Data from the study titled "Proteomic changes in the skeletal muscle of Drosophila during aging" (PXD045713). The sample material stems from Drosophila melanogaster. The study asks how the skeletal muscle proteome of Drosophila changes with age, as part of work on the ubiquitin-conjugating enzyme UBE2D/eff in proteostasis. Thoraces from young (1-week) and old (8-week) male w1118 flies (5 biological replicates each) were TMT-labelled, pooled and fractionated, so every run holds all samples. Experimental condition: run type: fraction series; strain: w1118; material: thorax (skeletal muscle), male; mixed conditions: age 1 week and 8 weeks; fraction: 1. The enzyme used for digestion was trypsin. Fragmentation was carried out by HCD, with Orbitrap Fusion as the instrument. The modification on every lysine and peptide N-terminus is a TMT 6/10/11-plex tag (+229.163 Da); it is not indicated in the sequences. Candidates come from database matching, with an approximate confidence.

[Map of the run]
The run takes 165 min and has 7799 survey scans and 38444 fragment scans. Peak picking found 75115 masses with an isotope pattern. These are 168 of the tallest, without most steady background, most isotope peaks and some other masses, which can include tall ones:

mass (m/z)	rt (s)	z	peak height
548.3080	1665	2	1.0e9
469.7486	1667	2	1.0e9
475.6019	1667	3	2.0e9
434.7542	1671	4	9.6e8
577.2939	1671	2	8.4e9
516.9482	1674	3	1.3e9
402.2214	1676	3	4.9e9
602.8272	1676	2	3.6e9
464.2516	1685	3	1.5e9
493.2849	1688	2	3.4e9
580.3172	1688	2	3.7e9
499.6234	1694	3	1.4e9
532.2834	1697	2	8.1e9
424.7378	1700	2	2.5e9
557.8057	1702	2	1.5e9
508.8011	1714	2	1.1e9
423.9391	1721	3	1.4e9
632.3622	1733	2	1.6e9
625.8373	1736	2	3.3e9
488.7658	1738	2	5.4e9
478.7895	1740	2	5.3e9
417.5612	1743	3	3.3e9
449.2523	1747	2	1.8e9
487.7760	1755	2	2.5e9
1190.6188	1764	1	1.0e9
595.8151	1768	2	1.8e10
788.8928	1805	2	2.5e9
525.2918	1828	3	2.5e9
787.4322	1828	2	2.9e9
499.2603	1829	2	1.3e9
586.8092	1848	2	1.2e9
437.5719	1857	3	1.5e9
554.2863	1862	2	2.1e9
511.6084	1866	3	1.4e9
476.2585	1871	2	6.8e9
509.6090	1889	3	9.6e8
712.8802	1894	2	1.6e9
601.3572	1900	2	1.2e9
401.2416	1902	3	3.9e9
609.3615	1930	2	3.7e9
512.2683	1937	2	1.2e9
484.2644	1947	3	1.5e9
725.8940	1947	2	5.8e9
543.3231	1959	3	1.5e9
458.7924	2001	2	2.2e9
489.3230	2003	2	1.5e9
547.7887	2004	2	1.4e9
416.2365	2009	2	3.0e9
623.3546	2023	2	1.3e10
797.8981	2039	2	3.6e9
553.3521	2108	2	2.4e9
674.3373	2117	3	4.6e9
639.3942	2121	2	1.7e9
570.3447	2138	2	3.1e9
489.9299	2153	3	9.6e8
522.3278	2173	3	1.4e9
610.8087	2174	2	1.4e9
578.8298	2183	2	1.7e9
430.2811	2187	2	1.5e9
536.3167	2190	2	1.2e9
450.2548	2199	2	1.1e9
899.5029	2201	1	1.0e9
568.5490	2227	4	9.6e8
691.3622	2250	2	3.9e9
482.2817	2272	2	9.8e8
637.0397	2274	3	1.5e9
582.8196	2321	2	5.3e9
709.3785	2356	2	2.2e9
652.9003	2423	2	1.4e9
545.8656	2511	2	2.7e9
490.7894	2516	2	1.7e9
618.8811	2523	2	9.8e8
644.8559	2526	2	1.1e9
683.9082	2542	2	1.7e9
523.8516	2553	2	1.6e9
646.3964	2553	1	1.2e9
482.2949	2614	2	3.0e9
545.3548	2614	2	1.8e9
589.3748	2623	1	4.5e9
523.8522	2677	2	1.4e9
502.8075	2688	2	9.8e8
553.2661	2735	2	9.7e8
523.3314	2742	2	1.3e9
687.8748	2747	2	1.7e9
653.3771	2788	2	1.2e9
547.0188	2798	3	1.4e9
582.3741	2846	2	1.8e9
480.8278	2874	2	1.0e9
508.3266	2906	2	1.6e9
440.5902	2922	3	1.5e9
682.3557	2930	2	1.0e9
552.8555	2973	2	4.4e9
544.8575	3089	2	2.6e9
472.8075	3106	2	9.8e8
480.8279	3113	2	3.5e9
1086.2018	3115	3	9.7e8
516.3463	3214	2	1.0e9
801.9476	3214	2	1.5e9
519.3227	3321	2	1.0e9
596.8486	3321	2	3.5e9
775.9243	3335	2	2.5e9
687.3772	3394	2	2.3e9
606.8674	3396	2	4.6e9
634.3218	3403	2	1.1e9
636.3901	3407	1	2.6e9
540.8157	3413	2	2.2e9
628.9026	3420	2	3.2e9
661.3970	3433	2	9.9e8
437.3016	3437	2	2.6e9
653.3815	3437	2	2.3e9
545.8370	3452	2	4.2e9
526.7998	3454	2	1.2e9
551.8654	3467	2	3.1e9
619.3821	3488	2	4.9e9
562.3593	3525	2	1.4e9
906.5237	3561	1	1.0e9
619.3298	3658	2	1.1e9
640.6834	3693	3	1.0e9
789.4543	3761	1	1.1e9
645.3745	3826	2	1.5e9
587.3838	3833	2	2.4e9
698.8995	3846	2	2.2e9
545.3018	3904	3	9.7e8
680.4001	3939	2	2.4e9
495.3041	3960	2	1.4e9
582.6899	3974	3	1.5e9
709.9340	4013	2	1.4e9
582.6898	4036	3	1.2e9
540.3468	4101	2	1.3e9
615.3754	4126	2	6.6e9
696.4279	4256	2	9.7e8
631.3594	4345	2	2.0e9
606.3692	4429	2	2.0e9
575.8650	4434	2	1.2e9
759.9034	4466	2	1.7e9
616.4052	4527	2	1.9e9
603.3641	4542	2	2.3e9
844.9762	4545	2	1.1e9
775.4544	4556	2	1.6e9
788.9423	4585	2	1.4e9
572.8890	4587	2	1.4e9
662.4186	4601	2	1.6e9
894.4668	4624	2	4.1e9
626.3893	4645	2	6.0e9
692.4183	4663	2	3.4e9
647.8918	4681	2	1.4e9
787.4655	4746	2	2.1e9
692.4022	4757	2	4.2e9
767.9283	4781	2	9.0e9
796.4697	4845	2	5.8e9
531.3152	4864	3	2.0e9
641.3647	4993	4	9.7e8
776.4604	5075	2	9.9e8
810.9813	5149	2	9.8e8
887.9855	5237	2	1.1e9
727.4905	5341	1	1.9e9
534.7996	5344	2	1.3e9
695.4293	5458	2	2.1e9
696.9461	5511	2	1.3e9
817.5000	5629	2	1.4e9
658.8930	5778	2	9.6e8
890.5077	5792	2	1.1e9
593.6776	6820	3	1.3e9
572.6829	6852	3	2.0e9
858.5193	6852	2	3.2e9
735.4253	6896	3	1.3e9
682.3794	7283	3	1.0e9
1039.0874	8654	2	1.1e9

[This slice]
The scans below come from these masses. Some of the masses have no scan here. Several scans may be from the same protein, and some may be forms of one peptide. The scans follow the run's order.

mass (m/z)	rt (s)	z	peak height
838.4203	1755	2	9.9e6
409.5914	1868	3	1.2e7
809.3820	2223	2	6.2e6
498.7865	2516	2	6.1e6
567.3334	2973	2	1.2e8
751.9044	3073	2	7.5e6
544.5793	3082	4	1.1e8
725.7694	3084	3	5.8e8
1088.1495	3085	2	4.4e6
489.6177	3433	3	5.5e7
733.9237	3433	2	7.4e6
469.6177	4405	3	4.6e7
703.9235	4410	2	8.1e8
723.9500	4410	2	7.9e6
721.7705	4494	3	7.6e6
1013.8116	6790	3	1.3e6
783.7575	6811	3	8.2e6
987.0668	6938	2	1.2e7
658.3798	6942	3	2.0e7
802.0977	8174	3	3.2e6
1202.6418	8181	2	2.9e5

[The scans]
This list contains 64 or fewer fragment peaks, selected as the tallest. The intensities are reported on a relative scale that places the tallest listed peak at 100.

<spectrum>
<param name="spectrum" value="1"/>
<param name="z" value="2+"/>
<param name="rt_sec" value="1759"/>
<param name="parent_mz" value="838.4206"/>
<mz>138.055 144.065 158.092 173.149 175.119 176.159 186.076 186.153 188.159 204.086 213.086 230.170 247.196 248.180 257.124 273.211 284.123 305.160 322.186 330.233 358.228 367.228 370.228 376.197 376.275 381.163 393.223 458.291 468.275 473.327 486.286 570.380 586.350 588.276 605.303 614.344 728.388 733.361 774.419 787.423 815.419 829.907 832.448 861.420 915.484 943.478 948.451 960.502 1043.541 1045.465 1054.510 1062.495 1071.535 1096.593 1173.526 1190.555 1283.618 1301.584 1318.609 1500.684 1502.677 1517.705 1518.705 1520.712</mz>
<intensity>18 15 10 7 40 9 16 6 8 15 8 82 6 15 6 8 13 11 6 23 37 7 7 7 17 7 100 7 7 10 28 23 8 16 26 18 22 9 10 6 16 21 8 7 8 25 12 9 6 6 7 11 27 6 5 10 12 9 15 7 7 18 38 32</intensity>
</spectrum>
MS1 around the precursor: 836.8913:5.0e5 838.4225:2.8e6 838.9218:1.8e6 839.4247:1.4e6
Peak identities:
mz,ion
175.12,y1+ +R
322.19,y2+ +F
393.22,y3+ +A
605.30,y5+ +PD
733.36,y6+ +Q
861.42,y7+ +Q
948.45,y8+ +S
1062.50,y9+ +N
1190.56,y10+ +Q
1318.61,y11+ +Q
358.23,b1+ +Q
486.29,b2+ +Q
614.34,b3+ +Q
728.39,b4+ +N
815.42,b5+ +S
943.48,b6+ +Q
1071.54,b7+ +Q
1283.62,b9+ +PD
158.09,y1-NH3+
305.16,y2-NH3+
376.20,y3-NH3+
588.28,y5-NH3+
1045.47,y9-NH3+
1173.53,y10-NH3+
1301.58,y11-NH3+
468.28,b2-H2O+
1054.51,b7-NH3+
330.23,a1+
458.29,a2+
586.35,a3+
787.42,a5+
915.48,a6+
1043.54,a7+
829.91,precursor-NH3++
213.09,PD internal
257.12,QQ internal
284.12,PDA internal
230.17,tag ion
Sequence: QQQNSQQPDAFR (0.99)

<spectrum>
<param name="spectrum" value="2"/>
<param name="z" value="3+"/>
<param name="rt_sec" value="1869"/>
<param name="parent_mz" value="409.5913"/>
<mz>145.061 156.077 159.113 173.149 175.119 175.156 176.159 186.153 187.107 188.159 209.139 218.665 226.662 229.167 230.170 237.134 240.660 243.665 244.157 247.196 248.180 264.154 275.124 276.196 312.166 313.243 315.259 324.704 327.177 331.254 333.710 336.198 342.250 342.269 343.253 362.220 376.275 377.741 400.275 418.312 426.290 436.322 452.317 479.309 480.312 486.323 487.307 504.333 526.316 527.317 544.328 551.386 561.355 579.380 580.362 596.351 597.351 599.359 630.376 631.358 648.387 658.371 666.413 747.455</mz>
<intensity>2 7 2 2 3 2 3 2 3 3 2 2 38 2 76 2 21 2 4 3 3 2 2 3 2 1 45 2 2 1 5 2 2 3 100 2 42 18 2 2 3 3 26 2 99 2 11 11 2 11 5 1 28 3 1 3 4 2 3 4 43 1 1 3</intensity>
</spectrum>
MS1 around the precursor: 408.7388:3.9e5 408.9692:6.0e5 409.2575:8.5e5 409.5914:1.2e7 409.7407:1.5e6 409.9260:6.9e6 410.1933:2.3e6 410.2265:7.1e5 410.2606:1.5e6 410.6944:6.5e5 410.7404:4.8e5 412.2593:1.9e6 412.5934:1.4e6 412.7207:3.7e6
Peak identities:
mz,ion
376.28,y1+ +K
504.33,y2+ +Q
561.36,y3+ +G
648.39,y4+ +S
747.46,y5+ +V
343.25,b1+ +I
480.31,b2+ +H
240.66,b2++
579.38,b3+ +V
666.41,b4+ +S
333.71,b4++
362.22,b5++ +G
486.32,y2-H2O+
487.31,y2-NH3+
244.16,y2-NH3++
544.33,y3-NH3+
630.38,y4-H2O+
631.36,y4-NH3+
324.70,b4-H2O++
315.26,a1+
452.32,a2+
551.39,a3+
145.06,SG internal
159.11,VS-CO internal
187.11,VS internal
209.14,HV-CO internal
237.13,HV internal
230.17,tag ion
Sequence: IHVSGQK (0.99)

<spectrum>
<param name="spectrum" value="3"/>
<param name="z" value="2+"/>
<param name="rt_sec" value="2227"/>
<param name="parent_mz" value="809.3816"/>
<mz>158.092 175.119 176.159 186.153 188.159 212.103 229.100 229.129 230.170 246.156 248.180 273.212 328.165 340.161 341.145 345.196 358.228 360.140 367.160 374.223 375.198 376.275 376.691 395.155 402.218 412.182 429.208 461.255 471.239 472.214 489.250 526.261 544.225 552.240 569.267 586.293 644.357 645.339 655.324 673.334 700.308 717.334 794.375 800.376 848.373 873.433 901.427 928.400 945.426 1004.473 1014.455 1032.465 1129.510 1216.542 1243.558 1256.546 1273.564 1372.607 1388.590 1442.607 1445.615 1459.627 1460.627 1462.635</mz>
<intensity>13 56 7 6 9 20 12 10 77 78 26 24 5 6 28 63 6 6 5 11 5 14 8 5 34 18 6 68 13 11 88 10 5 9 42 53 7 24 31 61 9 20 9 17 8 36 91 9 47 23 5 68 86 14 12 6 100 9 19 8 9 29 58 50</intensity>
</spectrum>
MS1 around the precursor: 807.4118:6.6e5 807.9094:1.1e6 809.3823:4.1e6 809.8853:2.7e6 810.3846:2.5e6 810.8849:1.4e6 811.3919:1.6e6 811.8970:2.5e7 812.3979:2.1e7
Peak identities:
mz,ion
175.12,y1+ +R
246.16,y2+ +A
375.20,y3+ +E
717.33,y6+ +MPN
848.37,y7+ +M
945.43,y8+ +P
1216.54,y11+ +SPS
1273.56,y12+ +G
345.20,b1+ +D
402.22,b2+ +G
489.25,b3+ +S
673.33,b5+ +PS
901.43,b7+ +PM
1032.47,b8+ +M
1129.51,b9+ +P
1243.56,b10+ +N
1372.61,b11+ +E
158.09,y1-NH3+
229.13,y2-NH3+
472.21,y4-NH3+
569.27,y5-NH3+
700.31,y6-NH3+
928.40,y8-NH3+
1256.55,y12-NH3+
471.24,b3-H2O+
655.32,b5-H2O+
1014.46,b8-H2O+
374.22,a2+
461.26,a3+
645.34,a5+
873.43,a7+
1004.47,a8+
800.38,precursor-H2O++
212.10,PN internal
229.10,PM internal
341.15,PNE internal
360.14,PMM internal
412.18,PNEA internal
544.23,PSPMM internal
230.17,tag ion
Sequence: DGSPSPMMPNEAR (0.99)

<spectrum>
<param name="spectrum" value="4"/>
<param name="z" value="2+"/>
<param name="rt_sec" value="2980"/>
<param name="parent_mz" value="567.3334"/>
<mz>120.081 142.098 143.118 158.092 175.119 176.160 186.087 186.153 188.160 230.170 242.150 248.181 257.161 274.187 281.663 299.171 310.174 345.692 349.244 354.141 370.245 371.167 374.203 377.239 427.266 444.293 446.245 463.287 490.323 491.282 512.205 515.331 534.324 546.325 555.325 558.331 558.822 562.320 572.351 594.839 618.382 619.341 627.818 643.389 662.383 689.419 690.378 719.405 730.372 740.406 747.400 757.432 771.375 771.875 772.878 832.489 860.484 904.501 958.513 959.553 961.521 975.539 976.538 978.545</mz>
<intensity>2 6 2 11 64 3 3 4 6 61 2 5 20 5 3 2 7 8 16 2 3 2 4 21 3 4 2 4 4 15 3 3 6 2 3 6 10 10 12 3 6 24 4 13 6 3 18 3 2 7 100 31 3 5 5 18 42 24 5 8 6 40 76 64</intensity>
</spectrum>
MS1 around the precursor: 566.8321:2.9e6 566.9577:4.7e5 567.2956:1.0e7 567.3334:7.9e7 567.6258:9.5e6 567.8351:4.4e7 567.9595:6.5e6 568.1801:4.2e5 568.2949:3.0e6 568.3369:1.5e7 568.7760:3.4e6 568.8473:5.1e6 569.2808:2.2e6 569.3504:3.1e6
Peak identities:
mz,ion
175.12,y1+ +R
274.19,y2+ +V
444.29,y4+ +GI
515.33,y5+ +A
572.35,y6+ +G
643.39,y7+ +A
757.43,y8+ +N
377.24,b1+ +F
491.28,b2+ +N
562.32,b3+ +A
619.34,b4+ +G
690.38,b5+ +A
747.40,b6+ +G
860.48,b7+ +I
959.55,b8+ +V
158.09,y1-NH3+
257.16,y2-NH3+
370.25,y3-NH3+
427.27,y4-NH3+
555.33,y6-NH3+
740.41,y8-NH3+
730.37,b6-NH3+
349.24,a1+
463.29,a2+
534.32,a3+
662.38,a5+
719.41,a6+
832.49,a7+
558.33,precursor-H2O++
558.82,precursor-NH3++
186.09,NA internal
242.15,AGI internal
299.17,GAGI internal
120.08,immonium F
230.17,tag ion
Sequence: FNAGAGIVR (0.99)

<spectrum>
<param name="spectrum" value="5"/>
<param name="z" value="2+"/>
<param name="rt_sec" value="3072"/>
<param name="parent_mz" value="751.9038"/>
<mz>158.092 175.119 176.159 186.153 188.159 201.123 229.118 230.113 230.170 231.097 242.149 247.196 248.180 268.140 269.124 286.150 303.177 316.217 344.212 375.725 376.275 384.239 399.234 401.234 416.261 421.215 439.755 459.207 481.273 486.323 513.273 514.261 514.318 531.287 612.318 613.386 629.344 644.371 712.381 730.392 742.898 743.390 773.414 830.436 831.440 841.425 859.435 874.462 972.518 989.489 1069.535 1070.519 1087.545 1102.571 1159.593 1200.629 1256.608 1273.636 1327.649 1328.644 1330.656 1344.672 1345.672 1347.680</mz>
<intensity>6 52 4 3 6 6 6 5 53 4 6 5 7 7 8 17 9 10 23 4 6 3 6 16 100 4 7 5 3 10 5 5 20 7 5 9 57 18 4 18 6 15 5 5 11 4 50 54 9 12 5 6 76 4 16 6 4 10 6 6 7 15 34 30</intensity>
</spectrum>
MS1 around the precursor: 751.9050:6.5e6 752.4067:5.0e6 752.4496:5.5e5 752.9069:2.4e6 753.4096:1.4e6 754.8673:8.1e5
Peak identities:
mz,ion
175.12,y1+ +R
303.18,y2+ +Q
416.26,y3+ +I
531.29,y4+ +D
644.37,y5+ +I
773.41,y6+ +E
874.46,y7+ +T
989.49,y8+ +D
1102.57,y9+ +L
1159.59,y10+ +G
344.21,b1+ +N
401.23,b2+ +G
514.32,b3+ +L
629.34,b4+ +D
730.39,b5+ +T
859.44,b6+ +E
972.52,b7+ +I
1087.55,b8+ +D
1200.63,b9+ +I
158.09,y1-NH3+
286.15,y2-NH3+
399.23,y3-NH3+
513.27,y4-H2O+
514.26,y4-NH3+
612.32,b4-NH3+
712.38,b5-H2O+
841.43,b6-H2O+
1069.54,b8-H2O+
1070.52,b8-NH3+
316.22,a1+
486.32,a3+
831.44,a6+
742.90,precursor-H2O++
743.39,precursor-NH3++
201.12,LD-CO internal
229.12,LD internal
231.10,TE internal
242.15,IQ internal
459.21,LDTE internal
230.17,tag ion
Sequence: NGLDTEIDIQR (0.99)

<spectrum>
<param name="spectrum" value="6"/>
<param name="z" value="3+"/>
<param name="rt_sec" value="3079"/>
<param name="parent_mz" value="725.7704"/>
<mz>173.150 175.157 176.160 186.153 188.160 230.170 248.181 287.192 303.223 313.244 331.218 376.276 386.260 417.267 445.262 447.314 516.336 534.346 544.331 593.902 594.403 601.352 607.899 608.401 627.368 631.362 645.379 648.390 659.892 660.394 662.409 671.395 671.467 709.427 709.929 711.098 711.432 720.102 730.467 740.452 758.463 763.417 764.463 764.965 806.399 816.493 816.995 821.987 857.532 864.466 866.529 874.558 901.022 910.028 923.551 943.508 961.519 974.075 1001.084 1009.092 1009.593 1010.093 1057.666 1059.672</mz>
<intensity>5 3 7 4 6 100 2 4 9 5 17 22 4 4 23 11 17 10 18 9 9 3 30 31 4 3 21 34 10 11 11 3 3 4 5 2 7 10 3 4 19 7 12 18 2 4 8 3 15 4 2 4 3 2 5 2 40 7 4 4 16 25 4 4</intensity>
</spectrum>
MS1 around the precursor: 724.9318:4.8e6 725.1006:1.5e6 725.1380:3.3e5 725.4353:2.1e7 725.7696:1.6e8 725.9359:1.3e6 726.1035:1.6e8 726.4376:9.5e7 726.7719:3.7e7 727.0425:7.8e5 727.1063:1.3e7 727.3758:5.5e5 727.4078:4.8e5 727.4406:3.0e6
Peak identities:
mz,ion
376.28,y1+ +K
447.31,y2+ +A
534.35,y3+ +S
648.39,y4+ +N
763.42,y5+ +D
864.47,y6+ +T
961.52,y7+ +P
659.89,y8++ +K
709.43,y9++ +V
816.49,y11++ +TL
331.22,b1+ +T
445.26,b2+ +N
544.33,b3+ +V
645.38,b4+ +T
758.46,b5+ +L
857.53,b6+ +V
607.90,b7++ +K
764.46,b10++ +PTD
631.36,y4-NH3+
943.51,y7-H2O+
627.37,b4-H2O+
740.45,b5-H2O+
303.22,a1+
417.27,a2+
516.34,a3+
730.47,a5+
720.10,precursor-NH3+++
671.40,KPTD internal
671.47,TLVK internal
230.17,tag ion
608.40,b7++ M+1
660.39,y8++ M+1
709.93,y9++ M+1
764.97,b10++ M+1
817.00,y11++ M+1
Sequence: TNVTLVKPTDNSAK (0.99)

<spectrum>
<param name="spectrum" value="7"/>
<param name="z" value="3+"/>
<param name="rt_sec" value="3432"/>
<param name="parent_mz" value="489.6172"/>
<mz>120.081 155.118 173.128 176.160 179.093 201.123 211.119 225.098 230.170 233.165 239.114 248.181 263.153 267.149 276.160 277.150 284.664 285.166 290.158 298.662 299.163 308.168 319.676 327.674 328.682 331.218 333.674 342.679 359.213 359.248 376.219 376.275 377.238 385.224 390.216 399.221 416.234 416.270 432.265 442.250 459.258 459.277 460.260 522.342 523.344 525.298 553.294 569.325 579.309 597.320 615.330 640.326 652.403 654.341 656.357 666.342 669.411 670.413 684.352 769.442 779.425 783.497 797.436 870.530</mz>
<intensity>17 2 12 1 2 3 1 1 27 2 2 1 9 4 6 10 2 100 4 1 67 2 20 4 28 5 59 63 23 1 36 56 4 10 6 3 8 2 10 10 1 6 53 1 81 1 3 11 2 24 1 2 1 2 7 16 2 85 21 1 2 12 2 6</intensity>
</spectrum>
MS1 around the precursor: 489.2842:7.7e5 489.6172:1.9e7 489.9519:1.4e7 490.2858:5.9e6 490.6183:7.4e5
Peak identities:
mz,ion
376.28,y1+ +K
523.34,y2+ +F
670.41,y3+ +F
783.50,y4+ +I
870.53,y5+ +S
359.21,b1+ +E
460.26,b2+ +T
597.32,b3+ +H
299.16,b3++
684.35,b4+ +S
342.68,b4++
797.44,b5+ +I
399.22,b5++
359.25,y1-NH3+
652.40,y3-H2O+
442.25,b2-H2O+
579.31,b3-H2O+
290.16,b3-H2O++
666.34,b4-H2O+
333.67,b4-H2O++
779.43,b5-H2O+
390.22,b5-H2O++
331.22,a1+
432.27,a2+
569.33,a3+
656.36,a4+
769.44,a5+
173.13,SI-CO internal
201.12,SI internal
211.12,TH-CO internal
225.10,HS internal
239.11,TH internal
120.08,immonium F
230.17,tag ion
Sequence: ETHSIFFK (0.99)

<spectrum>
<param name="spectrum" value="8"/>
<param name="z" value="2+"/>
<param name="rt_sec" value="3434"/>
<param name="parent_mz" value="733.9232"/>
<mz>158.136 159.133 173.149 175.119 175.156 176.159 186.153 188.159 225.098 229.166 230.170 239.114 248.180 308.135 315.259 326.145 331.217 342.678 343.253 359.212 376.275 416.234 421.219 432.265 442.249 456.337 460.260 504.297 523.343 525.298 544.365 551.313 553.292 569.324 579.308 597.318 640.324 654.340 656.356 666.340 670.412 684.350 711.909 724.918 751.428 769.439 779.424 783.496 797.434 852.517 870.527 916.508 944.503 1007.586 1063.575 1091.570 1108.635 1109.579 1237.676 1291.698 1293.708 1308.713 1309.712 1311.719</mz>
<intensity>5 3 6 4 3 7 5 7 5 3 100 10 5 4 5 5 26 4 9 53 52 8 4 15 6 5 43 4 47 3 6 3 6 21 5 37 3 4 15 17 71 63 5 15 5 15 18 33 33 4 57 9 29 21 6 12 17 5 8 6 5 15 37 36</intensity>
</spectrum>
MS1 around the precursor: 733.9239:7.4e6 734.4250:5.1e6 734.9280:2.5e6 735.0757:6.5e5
The same neutral mass as scan 7, at another charge and at about the same time. The peaks in common include that scan's b4+, b4++, b5+, y1+, y2+, y3+, y4+ and y5+.
Peak identities:
mz,ion
376.28,y1+ +K
523.34,y2+ +F
670.41,y3+ +F
783.50,y4+ +I
870.53,y5+ +S
1007.59,y6+ +H
504.30,y6++
1108.64,y7+ +T
359.21,b1+ +E
460.26,b2+ +T
597.32,b3+ +H
684.35,b4+ +S
342.68,b4++
797.43,b5+ +I
944.50,b6+ +F
1091.57,b7+ +F
852.52,y5-H2O+
442.25,b2-H2O+
579.31,b3-H2O+
666.34,b4-H2O+
779.42,b5-H2O+
331.22,a1+
432.27,a2+
569.32,a3+
656.36,a4+
769.44,a5+
916.51,a6+
1063.58,a7+
724.92,precursor-H2O++
225.10,HS internal
239.11,TH internal
308.14,THS-H2O internal
326.15,THS internal
230.17,tag ion
Sequence: ETHSIFFK (0.99)

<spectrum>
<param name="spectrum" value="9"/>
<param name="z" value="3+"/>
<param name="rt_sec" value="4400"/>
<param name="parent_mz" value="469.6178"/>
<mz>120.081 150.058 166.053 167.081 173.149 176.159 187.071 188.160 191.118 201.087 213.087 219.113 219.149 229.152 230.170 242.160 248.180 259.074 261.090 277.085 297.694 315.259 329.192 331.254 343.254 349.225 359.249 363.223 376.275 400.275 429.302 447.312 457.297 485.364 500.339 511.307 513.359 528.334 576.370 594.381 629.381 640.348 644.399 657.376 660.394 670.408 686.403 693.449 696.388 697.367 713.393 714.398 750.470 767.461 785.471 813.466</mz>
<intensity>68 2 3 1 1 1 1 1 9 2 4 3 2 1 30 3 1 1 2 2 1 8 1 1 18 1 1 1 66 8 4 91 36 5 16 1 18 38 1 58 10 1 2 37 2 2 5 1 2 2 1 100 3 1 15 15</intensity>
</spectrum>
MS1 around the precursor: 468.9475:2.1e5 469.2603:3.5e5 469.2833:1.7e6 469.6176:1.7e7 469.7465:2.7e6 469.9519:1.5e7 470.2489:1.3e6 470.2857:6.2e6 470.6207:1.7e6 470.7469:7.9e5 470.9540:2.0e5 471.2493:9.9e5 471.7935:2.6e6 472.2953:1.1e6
Peak identities:
mz,ion
376.28,y1+ +K
447.31,y2+ +A
594.38,y3+ +F
297.69,y3++
693.45,y4+ +V
750.47,y5+ +G
343.25,b1+ +L
457.30,b2+ +N
528.33,b3+ +A
657.38,b4+ +E
714.40,b5+ +G
813.47,b6+ +V
359.25,y1-NH3+
576.37,y3-H2O+
511.31,b3-NH3+
640.35,b4-NH3+
696.39,b5-H2O+
697.37,b5-NH3+
315.26,a1+
429.30,a2+
500.34,a3+
629.38,a4+
686.40,a5+
785.47,a6+
187.07,EG internal
191.12,FA-CO internal
201.09,AE internal
219.11,FA internal
120.08,immonium F
230.17,tag ion
Sequence: LNAEGVFAK (0.99)

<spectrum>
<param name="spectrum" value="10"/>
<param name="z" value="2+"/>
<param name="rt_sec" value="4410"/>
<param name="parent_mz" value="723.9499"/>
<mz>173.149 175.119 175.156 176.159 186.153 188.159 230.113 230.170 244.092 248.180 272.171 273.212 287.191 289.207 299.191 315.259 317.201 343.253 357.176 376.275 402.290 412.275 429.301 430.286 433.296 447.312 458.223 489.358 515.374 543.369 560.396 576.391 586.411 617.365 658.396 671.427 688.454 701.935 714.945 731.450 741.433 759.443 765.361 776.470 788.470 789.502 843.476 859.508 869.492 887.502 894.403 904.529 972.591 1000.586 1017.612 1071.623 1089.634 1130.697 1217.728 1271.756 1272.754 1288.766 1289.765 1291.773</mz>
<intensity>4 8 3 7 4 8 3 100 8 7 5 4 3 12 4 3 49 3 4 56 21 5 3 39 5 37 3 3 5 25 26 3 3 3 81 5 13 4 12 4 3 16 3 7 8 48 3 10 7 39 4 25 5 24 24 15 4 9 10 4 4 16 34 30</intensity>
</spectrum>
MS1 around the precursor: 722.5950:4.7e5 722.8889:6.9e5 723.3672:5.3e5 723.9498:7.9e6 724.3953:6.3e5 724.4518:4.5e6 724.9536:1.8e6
Peak identities:
mz,ion
376.28,y1+ +K
447.31,y2+ +A
560.40,y3+ +L
688.45,y4+ +Q
789.50,y5+ +T
904.53,y6+ +D
1017.61,y7+ +L
1130.70,y8+ +I
317.20,b1+ +S
430.29,b2+ +I
543.37,b3+ +L
658.40,b4+ +D
759.44,b5+ +T
887.50,b6+ +Q
1000.59,b7+ +L
1071.62,b8+ +A
429.30,y2-H2O+
671.43,y4-NH3+
412.28,b2-H2O+
741.43,b5-H2O+
869.49,b6-H2O+
289.21,a1+
402.29,a2+
515.37,a3+
731.45,a5+
859.51,a6+
972.59,a7+
714.95,precursor-H2O++
230.11,TQ internal
458.22,LDTQ internal
230.17,tag ion
Sequence: SILDTQLAK (0.99)

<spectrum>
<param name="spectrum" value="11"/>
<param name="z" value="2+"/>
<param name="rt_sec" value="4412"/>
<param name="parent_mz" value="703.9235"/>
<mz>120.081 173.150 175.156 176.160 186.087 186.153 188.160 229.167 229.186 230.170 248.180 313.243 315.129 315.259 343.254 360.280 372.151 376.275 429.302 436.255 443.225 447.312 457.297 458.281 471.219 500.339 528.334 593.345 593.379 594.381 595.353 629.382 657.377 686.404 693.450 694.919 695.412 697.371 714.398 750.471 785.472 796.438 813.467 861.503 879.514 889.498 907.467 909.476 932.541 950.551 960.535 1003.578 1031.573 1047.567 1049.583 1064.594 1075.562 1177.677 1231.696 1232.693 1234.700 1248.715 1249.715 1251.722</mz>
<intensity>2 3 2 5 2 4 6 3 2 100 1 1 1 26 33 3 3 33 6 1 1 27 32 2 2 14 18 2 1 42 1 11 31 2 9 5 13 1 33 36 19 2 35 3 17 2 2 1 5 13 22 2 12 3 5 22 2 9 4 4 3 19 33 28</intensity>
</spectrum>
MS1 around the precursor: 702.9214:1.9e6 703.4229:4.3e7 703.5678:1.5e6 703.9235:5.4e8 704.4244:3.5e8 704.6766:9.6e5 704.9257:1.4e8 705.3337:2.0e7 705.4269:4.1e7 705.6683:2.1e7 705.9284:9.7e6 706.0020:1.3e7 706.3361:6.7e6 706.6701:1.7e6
The same neutral mass as scan 9, in a different charge state and at about the same time. Shared peaks include scan 9's b4+, b5+, b6+, y1+, y2+, y3+, y4+ and y5+.
Peak identities:
mz,ion
376.28,y1+ +K
447.31,y2+ +A
594.38,y3+ +F
693.45,y4+ +V
750.47,y5+ +G
879.51,y6+ +E
950.55,y7+ +A
1064.59,y8+ +N
343.25,b1+ +L
457.30,b2+ +N
528.33,b3+ +A
657.38,b4+ +E
714.40,b5+ +G
813.47,b6+ +V
960.54,b7+ +F
1031.57,b8+ +A
861.50,y6-H2O+
932.54,y7-H2O+
1047.57,y8-NH3+
697.37,b5-NH3+
796.44,b6-NH3+
315.26,a1+
429.30,a2+
500.34,a3+
629.38,a4+
686.40,a5+
785.47,a6+
1003.58,a8+
694.92,precursor-H2O++
695.41,precursor-NH3++
186.09,NA internal
315.13,NAE internal
372.15,NAEG internal
120.08,immonium F
230.17,tag ion
Sequence: LNAEGVFAK (0.99)

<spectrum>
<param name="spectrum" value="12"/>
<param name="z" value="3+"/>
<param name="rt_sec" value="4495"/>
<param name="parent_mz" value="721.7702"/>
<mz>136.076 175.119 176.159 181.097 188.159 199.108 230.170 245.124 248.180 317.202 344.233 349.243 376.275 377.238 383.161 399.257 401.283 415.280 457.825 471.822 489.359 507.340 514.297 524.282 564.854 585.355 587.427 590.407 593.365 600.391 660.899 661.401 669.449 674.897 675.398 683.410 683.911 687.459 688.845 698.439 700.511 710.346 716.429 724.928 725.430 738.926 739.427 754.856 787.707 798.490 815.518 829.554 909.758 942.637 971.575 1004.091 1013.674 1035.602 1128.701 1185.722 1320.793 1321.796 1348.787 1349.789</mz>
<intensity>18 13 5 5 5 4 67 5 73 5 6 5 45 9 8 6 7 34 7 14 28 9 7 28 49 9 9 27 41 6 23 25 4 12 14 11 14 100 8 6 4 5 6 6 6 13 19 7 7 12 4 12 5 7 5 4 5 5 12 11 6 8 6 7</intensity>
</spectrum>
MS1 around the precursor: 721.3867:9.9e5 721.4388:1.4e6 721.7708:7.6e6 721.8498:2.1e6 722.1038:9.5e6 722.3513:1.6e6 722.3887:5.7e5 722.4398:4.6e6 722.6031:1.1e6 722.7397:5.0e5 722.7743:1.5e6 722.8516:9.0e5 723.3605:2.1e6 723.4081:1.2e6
Peak identities:
mz,ion
376.28,y1+ +K
489.36,y2+ +L
590.41,y3+ +T
687.46,y4+ +P
344.23,y4++
815.52,y5+ +Q
1035.60,y7+ +GY
587.43,b1+ +K
700.51,b2+ +L
829.55,b3+ +E
415.28,b3++
942.64,b4+ +L
471.82,b4++
1013.67,b5+ +A
507.34,b5++
1128.70,b6+ +D
564.85,b6++
1185.72,b7+ +G
593.37,b7++
1348.79,b8+ +Y
674.90,b8++
738.93,b9++ +Q
669.45,y4-H2O+
798.49,y5-NH3+
399.26,y5-H2O++
1320.79,a8+
181.10,PT-H2O internal
199.11,PT internal
136.08,immonium Y
230.17,tag ion
675.40,b8++ M+1
739.43,b9++ M+1
1321.80,a8+ M+1
1349.79,b8+ M+1
Sequence: KLELADGYQPTLK (0.99)

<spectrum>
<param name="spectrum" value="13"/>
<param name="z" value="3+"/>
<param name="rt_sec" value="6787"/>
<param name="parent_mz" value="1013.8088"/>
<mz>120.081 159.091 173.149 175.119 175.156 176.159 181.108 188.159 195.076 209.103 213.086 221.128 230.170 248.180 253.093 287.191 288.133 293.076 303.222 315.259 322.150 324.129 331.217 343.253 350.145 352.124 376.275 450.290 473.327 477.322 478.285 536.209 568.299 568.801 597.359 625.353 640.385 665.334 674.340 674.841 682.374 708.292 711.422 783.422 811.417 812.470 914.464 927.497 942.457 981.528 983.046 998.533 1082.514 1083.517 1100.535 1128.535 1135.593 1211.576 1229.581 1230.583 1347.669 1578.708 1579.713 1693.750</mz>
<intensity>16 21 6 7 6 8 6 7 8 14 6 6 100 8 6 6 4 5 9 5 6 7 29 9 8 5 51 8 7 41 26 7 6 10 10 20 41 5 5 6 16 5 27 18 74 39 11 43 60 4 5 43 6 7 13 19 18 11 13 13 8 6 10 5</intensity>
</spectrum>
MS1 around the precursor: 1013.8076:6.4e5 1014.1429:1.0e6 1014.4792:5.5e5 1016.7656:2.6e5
Peak identities:
mz,ion
376.28,y1+ +K
477.32,y2+ +T
640.39,y3+ +Y
711.42,y4+ +A
812.47,y5+ +T
927.50,y6+ +D
998.53,y7+ +A
1135.59,y8+ +H
568.30,y8++
1347.67,y10+ +PD
674.34,y10++
331.22,b1+ +T
478.29,b2+ +F
625.35,b3+ +F
682.37,b4+ +G
811.42,b5+ +E
942.46,b6+ +M
1128.54,b7+ +W
1229.58,b8+ +T
1578.71,b11+ +FSD
665.33,y10-H2O++
1211.58,b8-H2O+
303.22,a1+
450.29,a2+
597.36,a3+
783.42,a5+
914.46,a6+
1100.54,a7+
181.11,HA-CO internal
209.10,HA internal
213.09,PD internal
253.09,DH internal
288.13,WT internal
324.13,DHA internal
350.15,PDH internal
536.21,PDHAD internal
120.08,immonium F
159.09,immonium W
230.17,tag ion
674.84,y10++ M+1
1230.58,b8+ M+1
1579.71,b11+ M+1
Sequence: TFFGEMWTFSDNPDHADTAYTK (0.99)

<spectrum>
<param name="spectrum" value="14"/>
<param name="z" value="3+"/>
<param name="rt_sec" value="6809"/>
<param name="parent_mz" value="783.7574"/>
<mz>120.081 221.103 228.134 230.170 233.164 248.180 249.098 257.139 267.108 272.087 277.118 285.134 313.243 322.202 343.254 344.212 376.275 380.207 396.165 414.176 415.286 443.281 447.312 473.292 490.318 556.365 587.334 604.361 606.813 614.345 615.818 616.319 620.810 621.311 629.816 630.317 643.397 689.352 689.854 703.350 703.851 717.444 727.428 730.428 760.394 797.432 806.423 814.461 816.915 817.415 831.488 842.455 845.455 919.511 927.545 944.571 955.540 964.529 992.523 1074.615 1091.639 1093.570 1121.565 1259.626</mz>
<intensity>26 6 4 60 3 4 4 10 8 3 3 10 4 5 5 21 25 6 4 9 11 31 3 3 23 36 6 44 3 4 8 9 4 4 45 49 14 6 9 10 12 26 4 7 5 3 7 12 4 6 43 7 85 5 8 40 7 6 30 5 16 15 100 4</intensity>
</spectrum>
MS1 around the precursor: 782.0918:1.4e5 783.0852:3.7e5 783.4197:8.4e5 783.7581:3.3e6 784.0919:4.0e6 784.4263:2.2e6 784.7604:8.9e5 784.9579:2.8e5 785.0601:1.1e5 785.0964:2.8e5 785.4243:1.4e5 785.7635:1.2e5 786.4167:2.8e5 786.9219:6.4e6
Peak identities:
mz,ion
376.28,y1+ +K
490.32,y2+ +N
604.36,y3+ +N
717.44,y4+ +L
831.49,y5+ +N
944.57,y6+ +L
1091.64,y7+ +F
344.21,b1+ +N
443.28,b2+ +V
556.37,b3+ +I
643.40,b4+ +S
730.43,b5+ +S
845.46,b6+ +D
992.52,b7+ +F
1121.57,b8+ +E
629.82,b9++ +H
703.35,b10++ +F
816.92,b12++ +LN
473.29,y2-NH3+
587.33,y3-NH3+
814.46,y5-NH3+
927.55,y6-NH3+
1074.62,y7-NH3+
620.81,b9-H2O++
415.29,a2+
964.53,a7+
1093.57,a8+
228.13,LN internal
249.10,EH-H2O internal
257.14,HF-CO internal
267.11,EH internal
277.12,FE internal
285.13,HF internal
396.17,FEH-H2O internal
414.18,FEH internal
120.08,immonium F
230.17,tag ion
621.31,b9-H2O++ M+1
630.32,b9++ M+1
703.85,b10++ M+1
817.42,b12++ M+1
Sequence: NVISSDFEHFLNLNNK (0.99)

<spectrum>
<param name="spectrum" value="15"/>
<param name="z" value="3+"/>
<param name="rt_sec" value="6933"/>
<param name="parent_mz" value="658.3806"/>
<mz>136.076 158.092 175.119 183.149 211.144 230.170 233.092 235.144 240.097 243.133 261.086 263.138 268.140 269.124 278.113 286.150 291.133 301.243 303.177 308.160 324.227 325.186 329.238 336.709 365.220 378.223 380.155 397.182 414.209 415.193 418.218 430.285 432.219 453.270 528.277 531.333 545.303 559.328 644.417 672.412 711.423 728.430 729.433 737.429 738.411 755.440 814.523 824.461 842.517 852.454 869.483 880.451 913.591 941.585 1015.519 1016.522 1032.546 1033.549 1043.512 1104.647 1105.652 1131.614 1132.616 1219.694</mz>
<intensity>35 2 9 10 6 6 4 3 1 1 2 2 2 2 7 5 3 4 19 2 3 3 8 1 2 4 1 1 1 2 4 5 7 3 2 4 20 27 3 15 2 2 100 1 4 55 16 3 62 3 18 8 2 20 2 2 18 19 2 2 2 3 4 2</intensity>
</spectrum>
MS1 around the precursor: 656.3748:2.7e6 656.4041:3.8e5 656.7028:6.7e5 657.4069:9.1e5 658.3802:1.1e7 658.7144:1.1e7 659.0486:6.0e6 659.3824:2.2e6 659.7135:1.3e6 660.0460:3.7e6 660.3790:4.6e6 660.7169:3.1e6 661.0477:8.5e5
Peak identities:
mz,ion
175.12,y1+ +R
303.18,y2+ +Q
432.22,y3+ +E
545.30,y4+ +L
755.44,y6+ +PI
378.22,y6++
869.48,y7+ +N
1032.55,y8+ +Y
1131.61,y9+ +V
329.24,b1+ +V
430.29,b2+ +T
559.33,b3+ +E
672.41,b4+ +L
729.43,b5+ +G
842.52,b6+ +L
941.59,b7+ +V
1104.65,b8+ +Y
158.09,y1-NH3+
286.15,y2-NH3+
414.21,y3-H2O+
415.19,y3-NH3+
528.28,y4-NH3+
737.43,y6-H2O+
738.41,y6-NH3+
852.45,y7-NH3+
1015.52,y8-NH3+
711.42,b5-H2O+
301.24,a1+
531.33,a3+
644.42,a4+
814.52,a6+
913.59,a7+
183.15,PI-CO internal
211.14,PI internal
235.14,VY-CO internal
243.13,EL internal
263.14,VY internal
278.11,YN internal
324.23,PIL internal
325.19,NPI internal
453.27,PILE internal
136.08,immonium Y
230.17,tag ion
1016.52,y8-NH3+ M+1
1033.55,y8+ M+1
1105.65,b8+ M+1
1132.62,y9+ M+1
Sequence: VTELGLVYNPILEQR (0.99)

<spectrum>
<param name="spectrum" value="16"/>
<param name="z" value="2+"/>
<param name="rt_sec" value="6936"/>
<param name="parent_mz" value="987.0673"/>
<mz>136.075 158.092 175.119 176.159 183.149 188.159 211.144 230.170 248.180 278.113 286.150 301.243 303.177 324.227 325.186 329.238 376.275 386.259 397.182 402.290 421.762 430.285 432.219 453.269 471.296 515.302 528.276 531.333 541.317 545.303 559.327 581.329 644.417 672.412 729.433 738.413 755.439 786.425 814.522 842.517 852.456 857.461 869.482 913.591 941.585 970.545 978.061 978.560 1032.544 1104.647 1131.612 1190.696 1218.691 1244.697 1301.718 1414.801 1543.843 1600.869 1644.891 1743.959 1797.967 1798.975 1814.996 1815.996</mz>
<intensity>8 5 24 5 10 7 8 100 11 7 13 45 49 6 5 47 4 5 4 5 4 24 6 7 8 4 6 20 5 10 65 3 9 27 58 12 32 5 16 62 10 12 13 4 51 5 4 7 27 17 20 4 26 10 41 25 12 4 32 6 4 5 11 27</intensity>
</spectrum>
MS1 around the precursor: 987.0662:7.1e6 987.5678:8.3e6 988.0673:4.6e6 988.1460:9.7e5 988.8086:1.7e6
Same neutral mass as scan 15, at another charge and at about the same time. Shared peaks include scan 15's y1+, y2+, y3+, y4+, y6+, y7+, y8+ and y9+.
Peak identities:
mz,ion
175.12,y1+ +R
303.18,y2+ +Q
432.22,y3+ +E
545.30,y4+ +L
755.44,y6+ +PI
869.48,y7+ +N
1032.54,y8+ +Y
1131.61,y9+ +V
1244.70,y10+ +L
1301.72,y11+ +G
1414.80,y12+ +L
1543.84,y13+ +E
1644.89,y14+ +T
329.24,b1+ +V
430.29,b2+ +T
559.33,b3+ +E
672.41,b4+ +L
729.43,b5+ +G
842.52,b6+ +L
941.59,b7+ +V
1104.65,b8+ +Y
1218.69,b9+ +N
158.09,y1-NH3+
286.15,y2-NH3+
528.28,y4-NH3+
738.41,y6-NH3+
852.46,y7-NH3+
541.32,b3-H2O+
301.24,a1+
402.29,a2+
531.33,a3+
644.42,a4+
814.52,a6+
913.59,a7+
1190.70,a9+
978.06,precursor-H2O++
978.56,precursor-NH3++
183.15,PI-CO internal
211.14,PI internal
278.11,YN internal
324.23,PIL internal
325.19,NPI internal
453.27,PILE internal
581.33,PILEQ internal
136.08,immonium Y
230.17,tag ion
Sequence: VTELGLVYNPILEQR (0.99)

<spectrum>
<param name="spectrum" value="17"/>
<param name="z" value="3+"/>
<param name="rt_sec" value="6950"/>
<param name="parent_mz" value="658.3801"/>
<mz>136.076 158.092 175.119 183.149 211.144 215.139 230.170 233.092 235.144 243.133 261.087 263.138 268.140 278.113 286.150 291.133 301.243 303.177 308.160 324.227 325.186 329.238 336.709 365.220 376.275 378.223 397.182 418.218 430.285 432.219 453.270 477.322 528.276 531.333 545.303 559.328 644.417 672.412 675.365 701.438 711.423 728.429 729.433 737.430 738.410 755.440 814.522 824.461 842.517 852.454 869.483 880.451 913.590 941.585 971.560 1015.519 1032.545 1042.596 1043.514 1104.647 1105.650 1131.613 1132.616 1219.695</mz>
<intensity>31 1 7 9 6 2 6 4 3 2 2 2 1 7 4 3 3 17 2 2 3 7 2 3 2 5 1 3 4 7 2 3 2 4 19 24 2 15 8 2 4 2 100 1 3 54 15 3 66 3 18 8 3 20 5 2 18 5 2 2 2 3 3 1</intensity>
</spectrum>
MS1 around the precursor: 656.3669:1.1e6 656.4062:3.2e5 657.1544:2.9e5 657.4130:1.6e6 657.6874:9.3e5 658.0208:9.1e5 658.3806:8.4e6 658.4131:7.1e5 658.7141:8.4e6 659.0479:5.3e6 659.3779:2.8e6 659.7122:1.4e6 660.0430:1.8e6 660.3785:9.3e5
The same precursor as scan 15 and at about the same time. Recurring here: scan 15's y2+, y3+, y4+, y6+, y6++, y7+, y8+ and y9+.
Peak identities:
mz,ion
175.12,y1+ +R
303.18,y2+ +Q
432.22,y3+ +E
545.30,y4+ +L
755.44,y6+ +PI
378.22,y6++
869.48,y7+ +N
1032.55,y8+ +Y
1131.61,y9+ +V
329.24,b1+ +V
430.29,b2+ +T
559.33,b3+ +E
672.41,b4+ +L
729.43,b5+ +G
842.52,b6+ +L
941.59,b7+ +V
1104.65,b8+ +Y
158.09,y1-NH3+
286.15,y2-NH3+
528.28,y4-NH3+
737.43,y6-H2O+
738.41,y6-NH3+
852.45,y7-NH3+
1015.52,y8-NH3+
711.42,b5-H2O+
301.24,a1+
531.33,a3+
644.42,a4+
701.44,a5+
814.52,a6+
913.59,a7+
183.15,PI-CO internal
211.14,PI internal
215.14,EL-CO internal
235.14,VY-CO internal
243.13,EL internal
263.14,VY internal
278.11,YN internal
324.23,PIL internal
325.19,NPI internal
453.27,PILE internal
136.08,immonium Y
230.17,tag ion
1105.65,b8+ M+1
1132.62,y9+ M+1
Sequence: VTELGLVYNPILEQR (0.99)

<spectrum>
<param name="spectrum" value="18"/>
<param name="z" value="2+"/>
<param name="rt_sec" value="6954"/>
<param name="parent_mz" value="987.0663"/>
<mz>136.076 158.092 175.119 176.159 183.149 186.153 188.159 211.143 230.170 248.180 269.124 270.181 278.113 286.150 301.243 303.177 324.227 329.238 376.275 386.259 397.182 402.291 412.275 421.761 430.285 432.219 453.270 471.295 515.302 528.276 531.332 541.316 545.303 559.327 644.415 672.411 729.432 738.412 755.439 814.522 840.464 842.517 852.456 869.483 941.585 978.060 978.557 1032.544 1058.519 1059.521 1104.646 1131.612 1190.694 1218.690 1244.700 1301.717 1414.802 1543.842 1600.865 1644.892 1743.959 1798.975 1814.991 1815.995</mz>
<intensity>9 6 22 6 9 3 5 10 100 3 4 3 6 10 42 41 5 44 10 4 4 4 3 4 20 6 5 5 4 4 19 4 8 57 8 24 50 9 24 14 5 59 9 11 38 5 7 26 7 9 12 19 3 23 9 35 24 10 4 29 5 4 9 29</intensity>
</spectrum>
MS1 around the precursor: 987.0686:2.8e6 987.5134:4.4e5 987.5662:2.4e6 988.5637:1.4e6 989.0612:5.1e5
Same neutral mass as scan 17, at another charge and at about the same time. The peaks in common include scan 17's y1+, y2+, y3+, y4+, y6+, y7+, y8+ and y9+.
Peak identities:
mz,ion
175.12,y1+ +R
303.18,y2+ +Q
432.22,y3+ +E
545.30,y4+ +L
755.44,y6+ +PI
869.48,y7+ +N
1032.54,y8+ +Y
1131.61,y9+ +V
1244.70,y10+ +L
1301.72,y11+ +G
1414.80,y12+ +L
1543.84,y13+ +E
1644.89,y14+ +T
329.24,b1+ +V
430.29,b2+ +T
559.33,b3+ +E
672.41,b4+ +L
729.43,b5+ +G
842.52,b6+ +L
941.59,b7+ +V
1104.65,b8+ +Y
1218.69,b9+ +N
158.09,y1-NH3+
286.15,y2-NH3+
528.28,y4-NH3+
738.41,y6-NH3+
852.46,y7-NH3+
412.28,b2-H2O+
541.32,b3-H2O+
301.24,a1+
402.29,a2+
531.33,a3+
644.42,a4+
814.52,a6+
1190.69,a9+
978.06,precursor-H2O++
978.56,precursor-NH3++
183.15,PI-CO internal
211.14,PI internal
270.18,GLV internal
278.11,YN internal
324.23,PIL internal
453.27,PILE internal
136.08,immonium Y
230.17,tag ion
Sequence: VTELGLVYNPILEQR (0.99)

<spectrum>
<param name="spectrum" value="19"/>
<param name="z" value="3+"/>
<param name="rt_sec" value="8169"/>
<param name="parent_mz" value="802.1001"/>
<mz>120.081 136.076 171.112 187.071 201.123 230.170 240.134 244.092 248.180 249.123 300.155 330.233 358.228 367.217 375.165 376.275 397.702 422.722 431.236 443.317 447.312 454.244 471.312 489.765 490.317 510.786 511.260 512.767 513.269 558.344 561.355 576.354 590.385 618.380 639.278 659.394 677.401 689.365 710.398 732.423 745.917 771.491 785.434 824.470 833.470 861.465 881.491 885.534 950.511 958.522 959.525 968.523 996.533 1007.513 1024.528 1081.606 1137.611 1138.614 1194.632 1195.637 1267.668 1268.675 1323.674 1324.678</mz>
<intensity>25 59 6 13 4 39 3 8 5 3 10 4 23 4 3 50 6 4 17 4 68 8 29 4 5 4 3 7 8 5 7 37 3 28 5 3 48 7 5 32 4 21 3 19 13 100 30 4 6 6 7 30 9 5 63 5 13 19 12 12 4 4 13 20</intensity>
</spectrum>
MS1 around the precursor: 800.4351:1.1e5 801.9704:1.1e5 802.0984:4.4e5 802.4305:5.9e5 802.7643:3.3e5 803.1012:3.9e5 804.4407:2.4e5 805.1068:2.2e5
Peak identities:
mz,ion
376.28,y1+ +K
447.31,y2+ +A
576.35,y3+ +E
677.40,y4+ +T
824.47,y5+ +F
881.49,y6+ +G
968.52,y7+ +S
1081.61,y8+ +L
1267.67,y10+ +GE
358.23,b1+ +Q
471.31,b2+ +L
618.38,b3+ +F
732.42,b4+ +N
861.47,b5+ +E
1024.53,b6+ +Y
1137.61,b7+ +L
1194.63,b8+ +G
1323.67,b9+ +E
558.34,y3-H2O+
659.39,y4-H2O+
950.51,y7-H2O+
330.23,a1+
443.32,a2+
590.39,a3+
833.47,a5+
996.53,a6+
171.11,LG internal
187.07,GE internal
201.12,LS internal
244.09,NE internal
249.12,FT internal
300.16,LGE internal
120.08,immonium F
136.08,immonium Y
230.17,tag ion
1138.61,b7+ M+1
1195.64,b8+ M+1
1268.68,y10+ M+1
1324.68,b9+ M+1
Sequence: QLFNEYLGELSGFTEAK (0.99)

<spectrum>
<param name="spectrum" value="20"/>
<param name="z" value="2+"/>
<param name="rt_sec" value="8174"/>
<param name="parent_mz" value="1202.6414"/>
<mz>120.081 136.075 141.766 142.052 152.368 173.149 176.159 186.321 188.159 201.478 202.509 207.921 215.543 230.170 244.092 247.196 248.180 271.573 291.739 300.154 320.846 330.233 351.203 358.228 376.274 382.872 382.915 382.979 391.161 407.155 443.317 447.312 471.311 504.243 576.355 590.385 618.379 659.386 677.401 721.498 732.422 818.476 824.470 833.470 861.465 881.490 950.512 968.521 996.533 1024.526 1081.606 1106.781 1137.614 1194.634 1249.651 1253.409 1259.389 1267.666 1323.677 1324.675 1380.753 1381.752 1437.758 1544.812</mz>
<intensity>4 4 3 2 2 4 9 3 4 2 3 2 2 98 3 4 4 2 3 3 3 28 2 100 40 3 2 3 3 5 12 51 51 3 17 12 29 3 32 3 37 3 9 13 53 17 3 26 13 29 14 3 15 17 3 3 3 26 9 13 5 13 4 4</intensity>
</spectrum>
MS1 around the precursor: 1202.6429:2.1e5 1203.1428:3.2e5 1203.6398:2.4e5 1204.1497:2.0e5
Same neutral mass as scan 19, in a different charge state and at about the same time. The peaks in common include that scan's y2+, y3+, y4+, y5+, y6+, y7+, y8+ and y10+.
Peak identities:
mz,ion
376.27,y1+ +K
447.31,y2+ +A
576.36,y3+ +E
677.40,y4+ +T
824.47,y5+ +F
881.49,y6+ +G
968.52,y7+ +S
1081.61,y8+ +L
1267.67,y10+ +GE
1380.75,y11+ +L
358.23,b1+ +Q
471.31,b2+ +L
618.38,b3+ +F
732.42,b4+ +N
861.47,b5+ +E
1024.53,b6+ +Y
1137.61,b7+ +L
1194.63,b8+ +G
1323.68,b9+ +E
659.39,y4-H2O+
950.51,y7-H2O+
1249.65,y10-H2O+
330.23,a1+
443.32,a2+
590.39,a3+
833.47,a5+
996.53,a6+
244.09,NE internal
300.15,LGE internal
391.16,FNE internal
407.16,NEY internal
504.24,LFNE internal
120.08,immonium F
136.08,immonium Y
230.17,tag ion
1324.68,b9+ M+1
Sequence: QLFNEYLGELSGFTEAK (0.99)

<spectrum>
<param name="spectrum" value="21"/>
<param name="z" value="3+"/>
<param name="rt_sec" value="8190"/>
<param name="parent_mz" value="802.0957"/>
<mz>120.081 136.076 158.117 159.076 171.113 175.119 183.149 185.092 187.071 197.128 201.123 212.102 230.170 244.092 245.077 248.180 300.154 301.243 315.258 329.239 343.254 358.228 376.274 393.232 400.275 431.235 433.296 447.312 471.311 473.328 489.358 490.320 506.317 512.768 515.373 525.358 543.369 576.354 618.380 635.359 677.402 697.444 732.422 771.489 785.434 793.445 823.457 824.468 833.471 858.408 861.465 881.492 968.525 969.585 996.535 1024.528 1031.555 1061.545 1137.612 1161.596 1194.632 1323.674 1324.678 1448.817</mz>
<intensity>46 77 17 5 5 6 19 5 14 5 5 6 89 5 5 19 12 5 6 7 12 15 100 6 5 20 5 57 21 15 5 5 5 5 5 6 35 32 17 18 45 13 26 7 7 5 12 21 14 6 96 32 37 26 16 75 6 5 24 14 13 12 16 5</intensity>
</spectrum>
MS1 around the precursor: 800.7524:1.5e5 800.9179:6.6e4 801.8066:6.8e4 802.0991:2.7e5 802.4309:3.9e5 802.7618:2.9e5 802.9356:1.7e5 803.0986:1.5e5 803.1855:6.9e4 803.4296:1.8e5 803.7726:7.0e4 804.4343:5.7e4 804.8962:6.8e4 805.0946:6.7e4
Same neutral mass as scan 20, at another charge and at about the same time. The peaks in common include scan 20's b9+, y1+, y2+, y3+, y4+, y5+, y6+ and y7+.
Peak identities:
mz,ion
376.27,y1+ +K
447.31,y2+ +A
576.35,y3+ +E
677.40,y4+ +T
824.47,y5+ +F
881.49,y6+ +G
968.53,y7+ +S
358.23,b1+ +Q
471.31,b2+ +L
618.38,b3+ +F
732.42,b4+ +N
861.47,b5+ +E
1024.53,b6+ +Y
1137.61,b7+ +L
1194.63,b8+ +G
1323.67,b9+ +E
833.47,a5+
996.54,a6+
159.08,GE-CO internal
171.11,LG internal
187.07,GE internal
201.12,LS internal
244.09,NE internal
300.15,LGE internal
120.08,immonium F
136.08,immonium Y
230.17,tag ion
1324.68,b9+ M+1
Sequence: QLFNEYLGELSGFTEAK (0.99)

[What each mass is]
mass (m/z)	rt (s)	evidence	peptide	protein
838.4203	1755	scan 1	QQQNSQQPDAFR	FASN1
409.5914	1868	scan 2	IHVSGQK	Inositol-1-monophosphatase (Q7KTW5)
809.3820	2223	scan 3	DGSPSPMMPNEAR	Polr2B
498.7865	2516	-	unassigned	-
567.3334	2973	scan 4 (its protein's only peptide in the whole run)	FNAGAGIVR	Ar5 (rests on one peptide)
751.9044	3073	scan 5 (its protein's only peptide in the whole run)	NGLDTEIDIQR	csw (rests on one peptide)
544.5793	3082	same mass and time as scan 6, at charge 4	TNVTLVKPTDNSAK	FASN1
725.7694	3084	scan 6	TNVTLVKPTDNSAK	FASN1
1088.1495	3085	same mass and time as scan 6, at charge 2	TNVTLVKPTDNSAK	FASN1
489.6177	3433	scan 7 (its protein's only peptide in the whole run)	ETHSIFFK	Ost48 (rests on one peptide)
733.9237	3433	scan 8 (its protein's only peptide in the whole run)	ETHSIFFK	Ost48 (rests on one peptide)
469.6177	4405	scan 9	LNAEGVFAK	FASN1
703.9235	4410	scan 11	LNAEGVFAK	FASN1
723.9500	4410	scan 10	SILDTQLAK	FASN1
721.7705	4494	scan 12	KLELADGYQPTLK	FASN1
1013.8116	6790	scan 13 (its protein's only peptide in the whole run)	TFFGEMWTFSDNPDHADTAYTK	Trimethyllysine dioxygenase, mitochondrial (Q4V6C2) (rests on one peptide)
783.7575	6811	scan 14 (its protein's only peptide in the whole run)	NVISSDFEHFLNLNNK	Cul3 (rests on one peptide)
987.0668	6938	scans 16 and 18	VTELGLVYNPILEQR	Inositol-1-monophosphatase (Q7KTW5)
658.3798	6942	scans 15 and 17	VTELGLVYNPILEQR	Inositol-1-monophosphatase (Q7KTW5)
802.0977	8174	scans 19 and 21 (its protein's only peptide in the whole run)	QLFNEYLGELSGFTEAK	Uncharacterized protein, isoform C (M9PCP3) (rests on one peptide)
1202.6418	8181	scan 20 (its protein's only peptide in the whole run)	QLFNEYLGELSGFTEAK	Uncharacterized protein, isoform C (M9PCP3) (rests on one peptide)

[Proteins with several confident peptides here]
- Scans 1, 6, 9, 10, 11 and 12: 5 peptides of Fatty acid synthase (FASN1, B7Z001). These scans cover residues 55-66, 749-757, 805-813, 2466-2478 and 2481-2494 of its 2540 residues.
- Scans 2, 15, 16, 17 and 18: 2 peptides of Inositol-1-monophosphatase (Dmel\CG9391, Q7KTW5). These scans cover residues 119-133 and 149-155 of its 278 residues.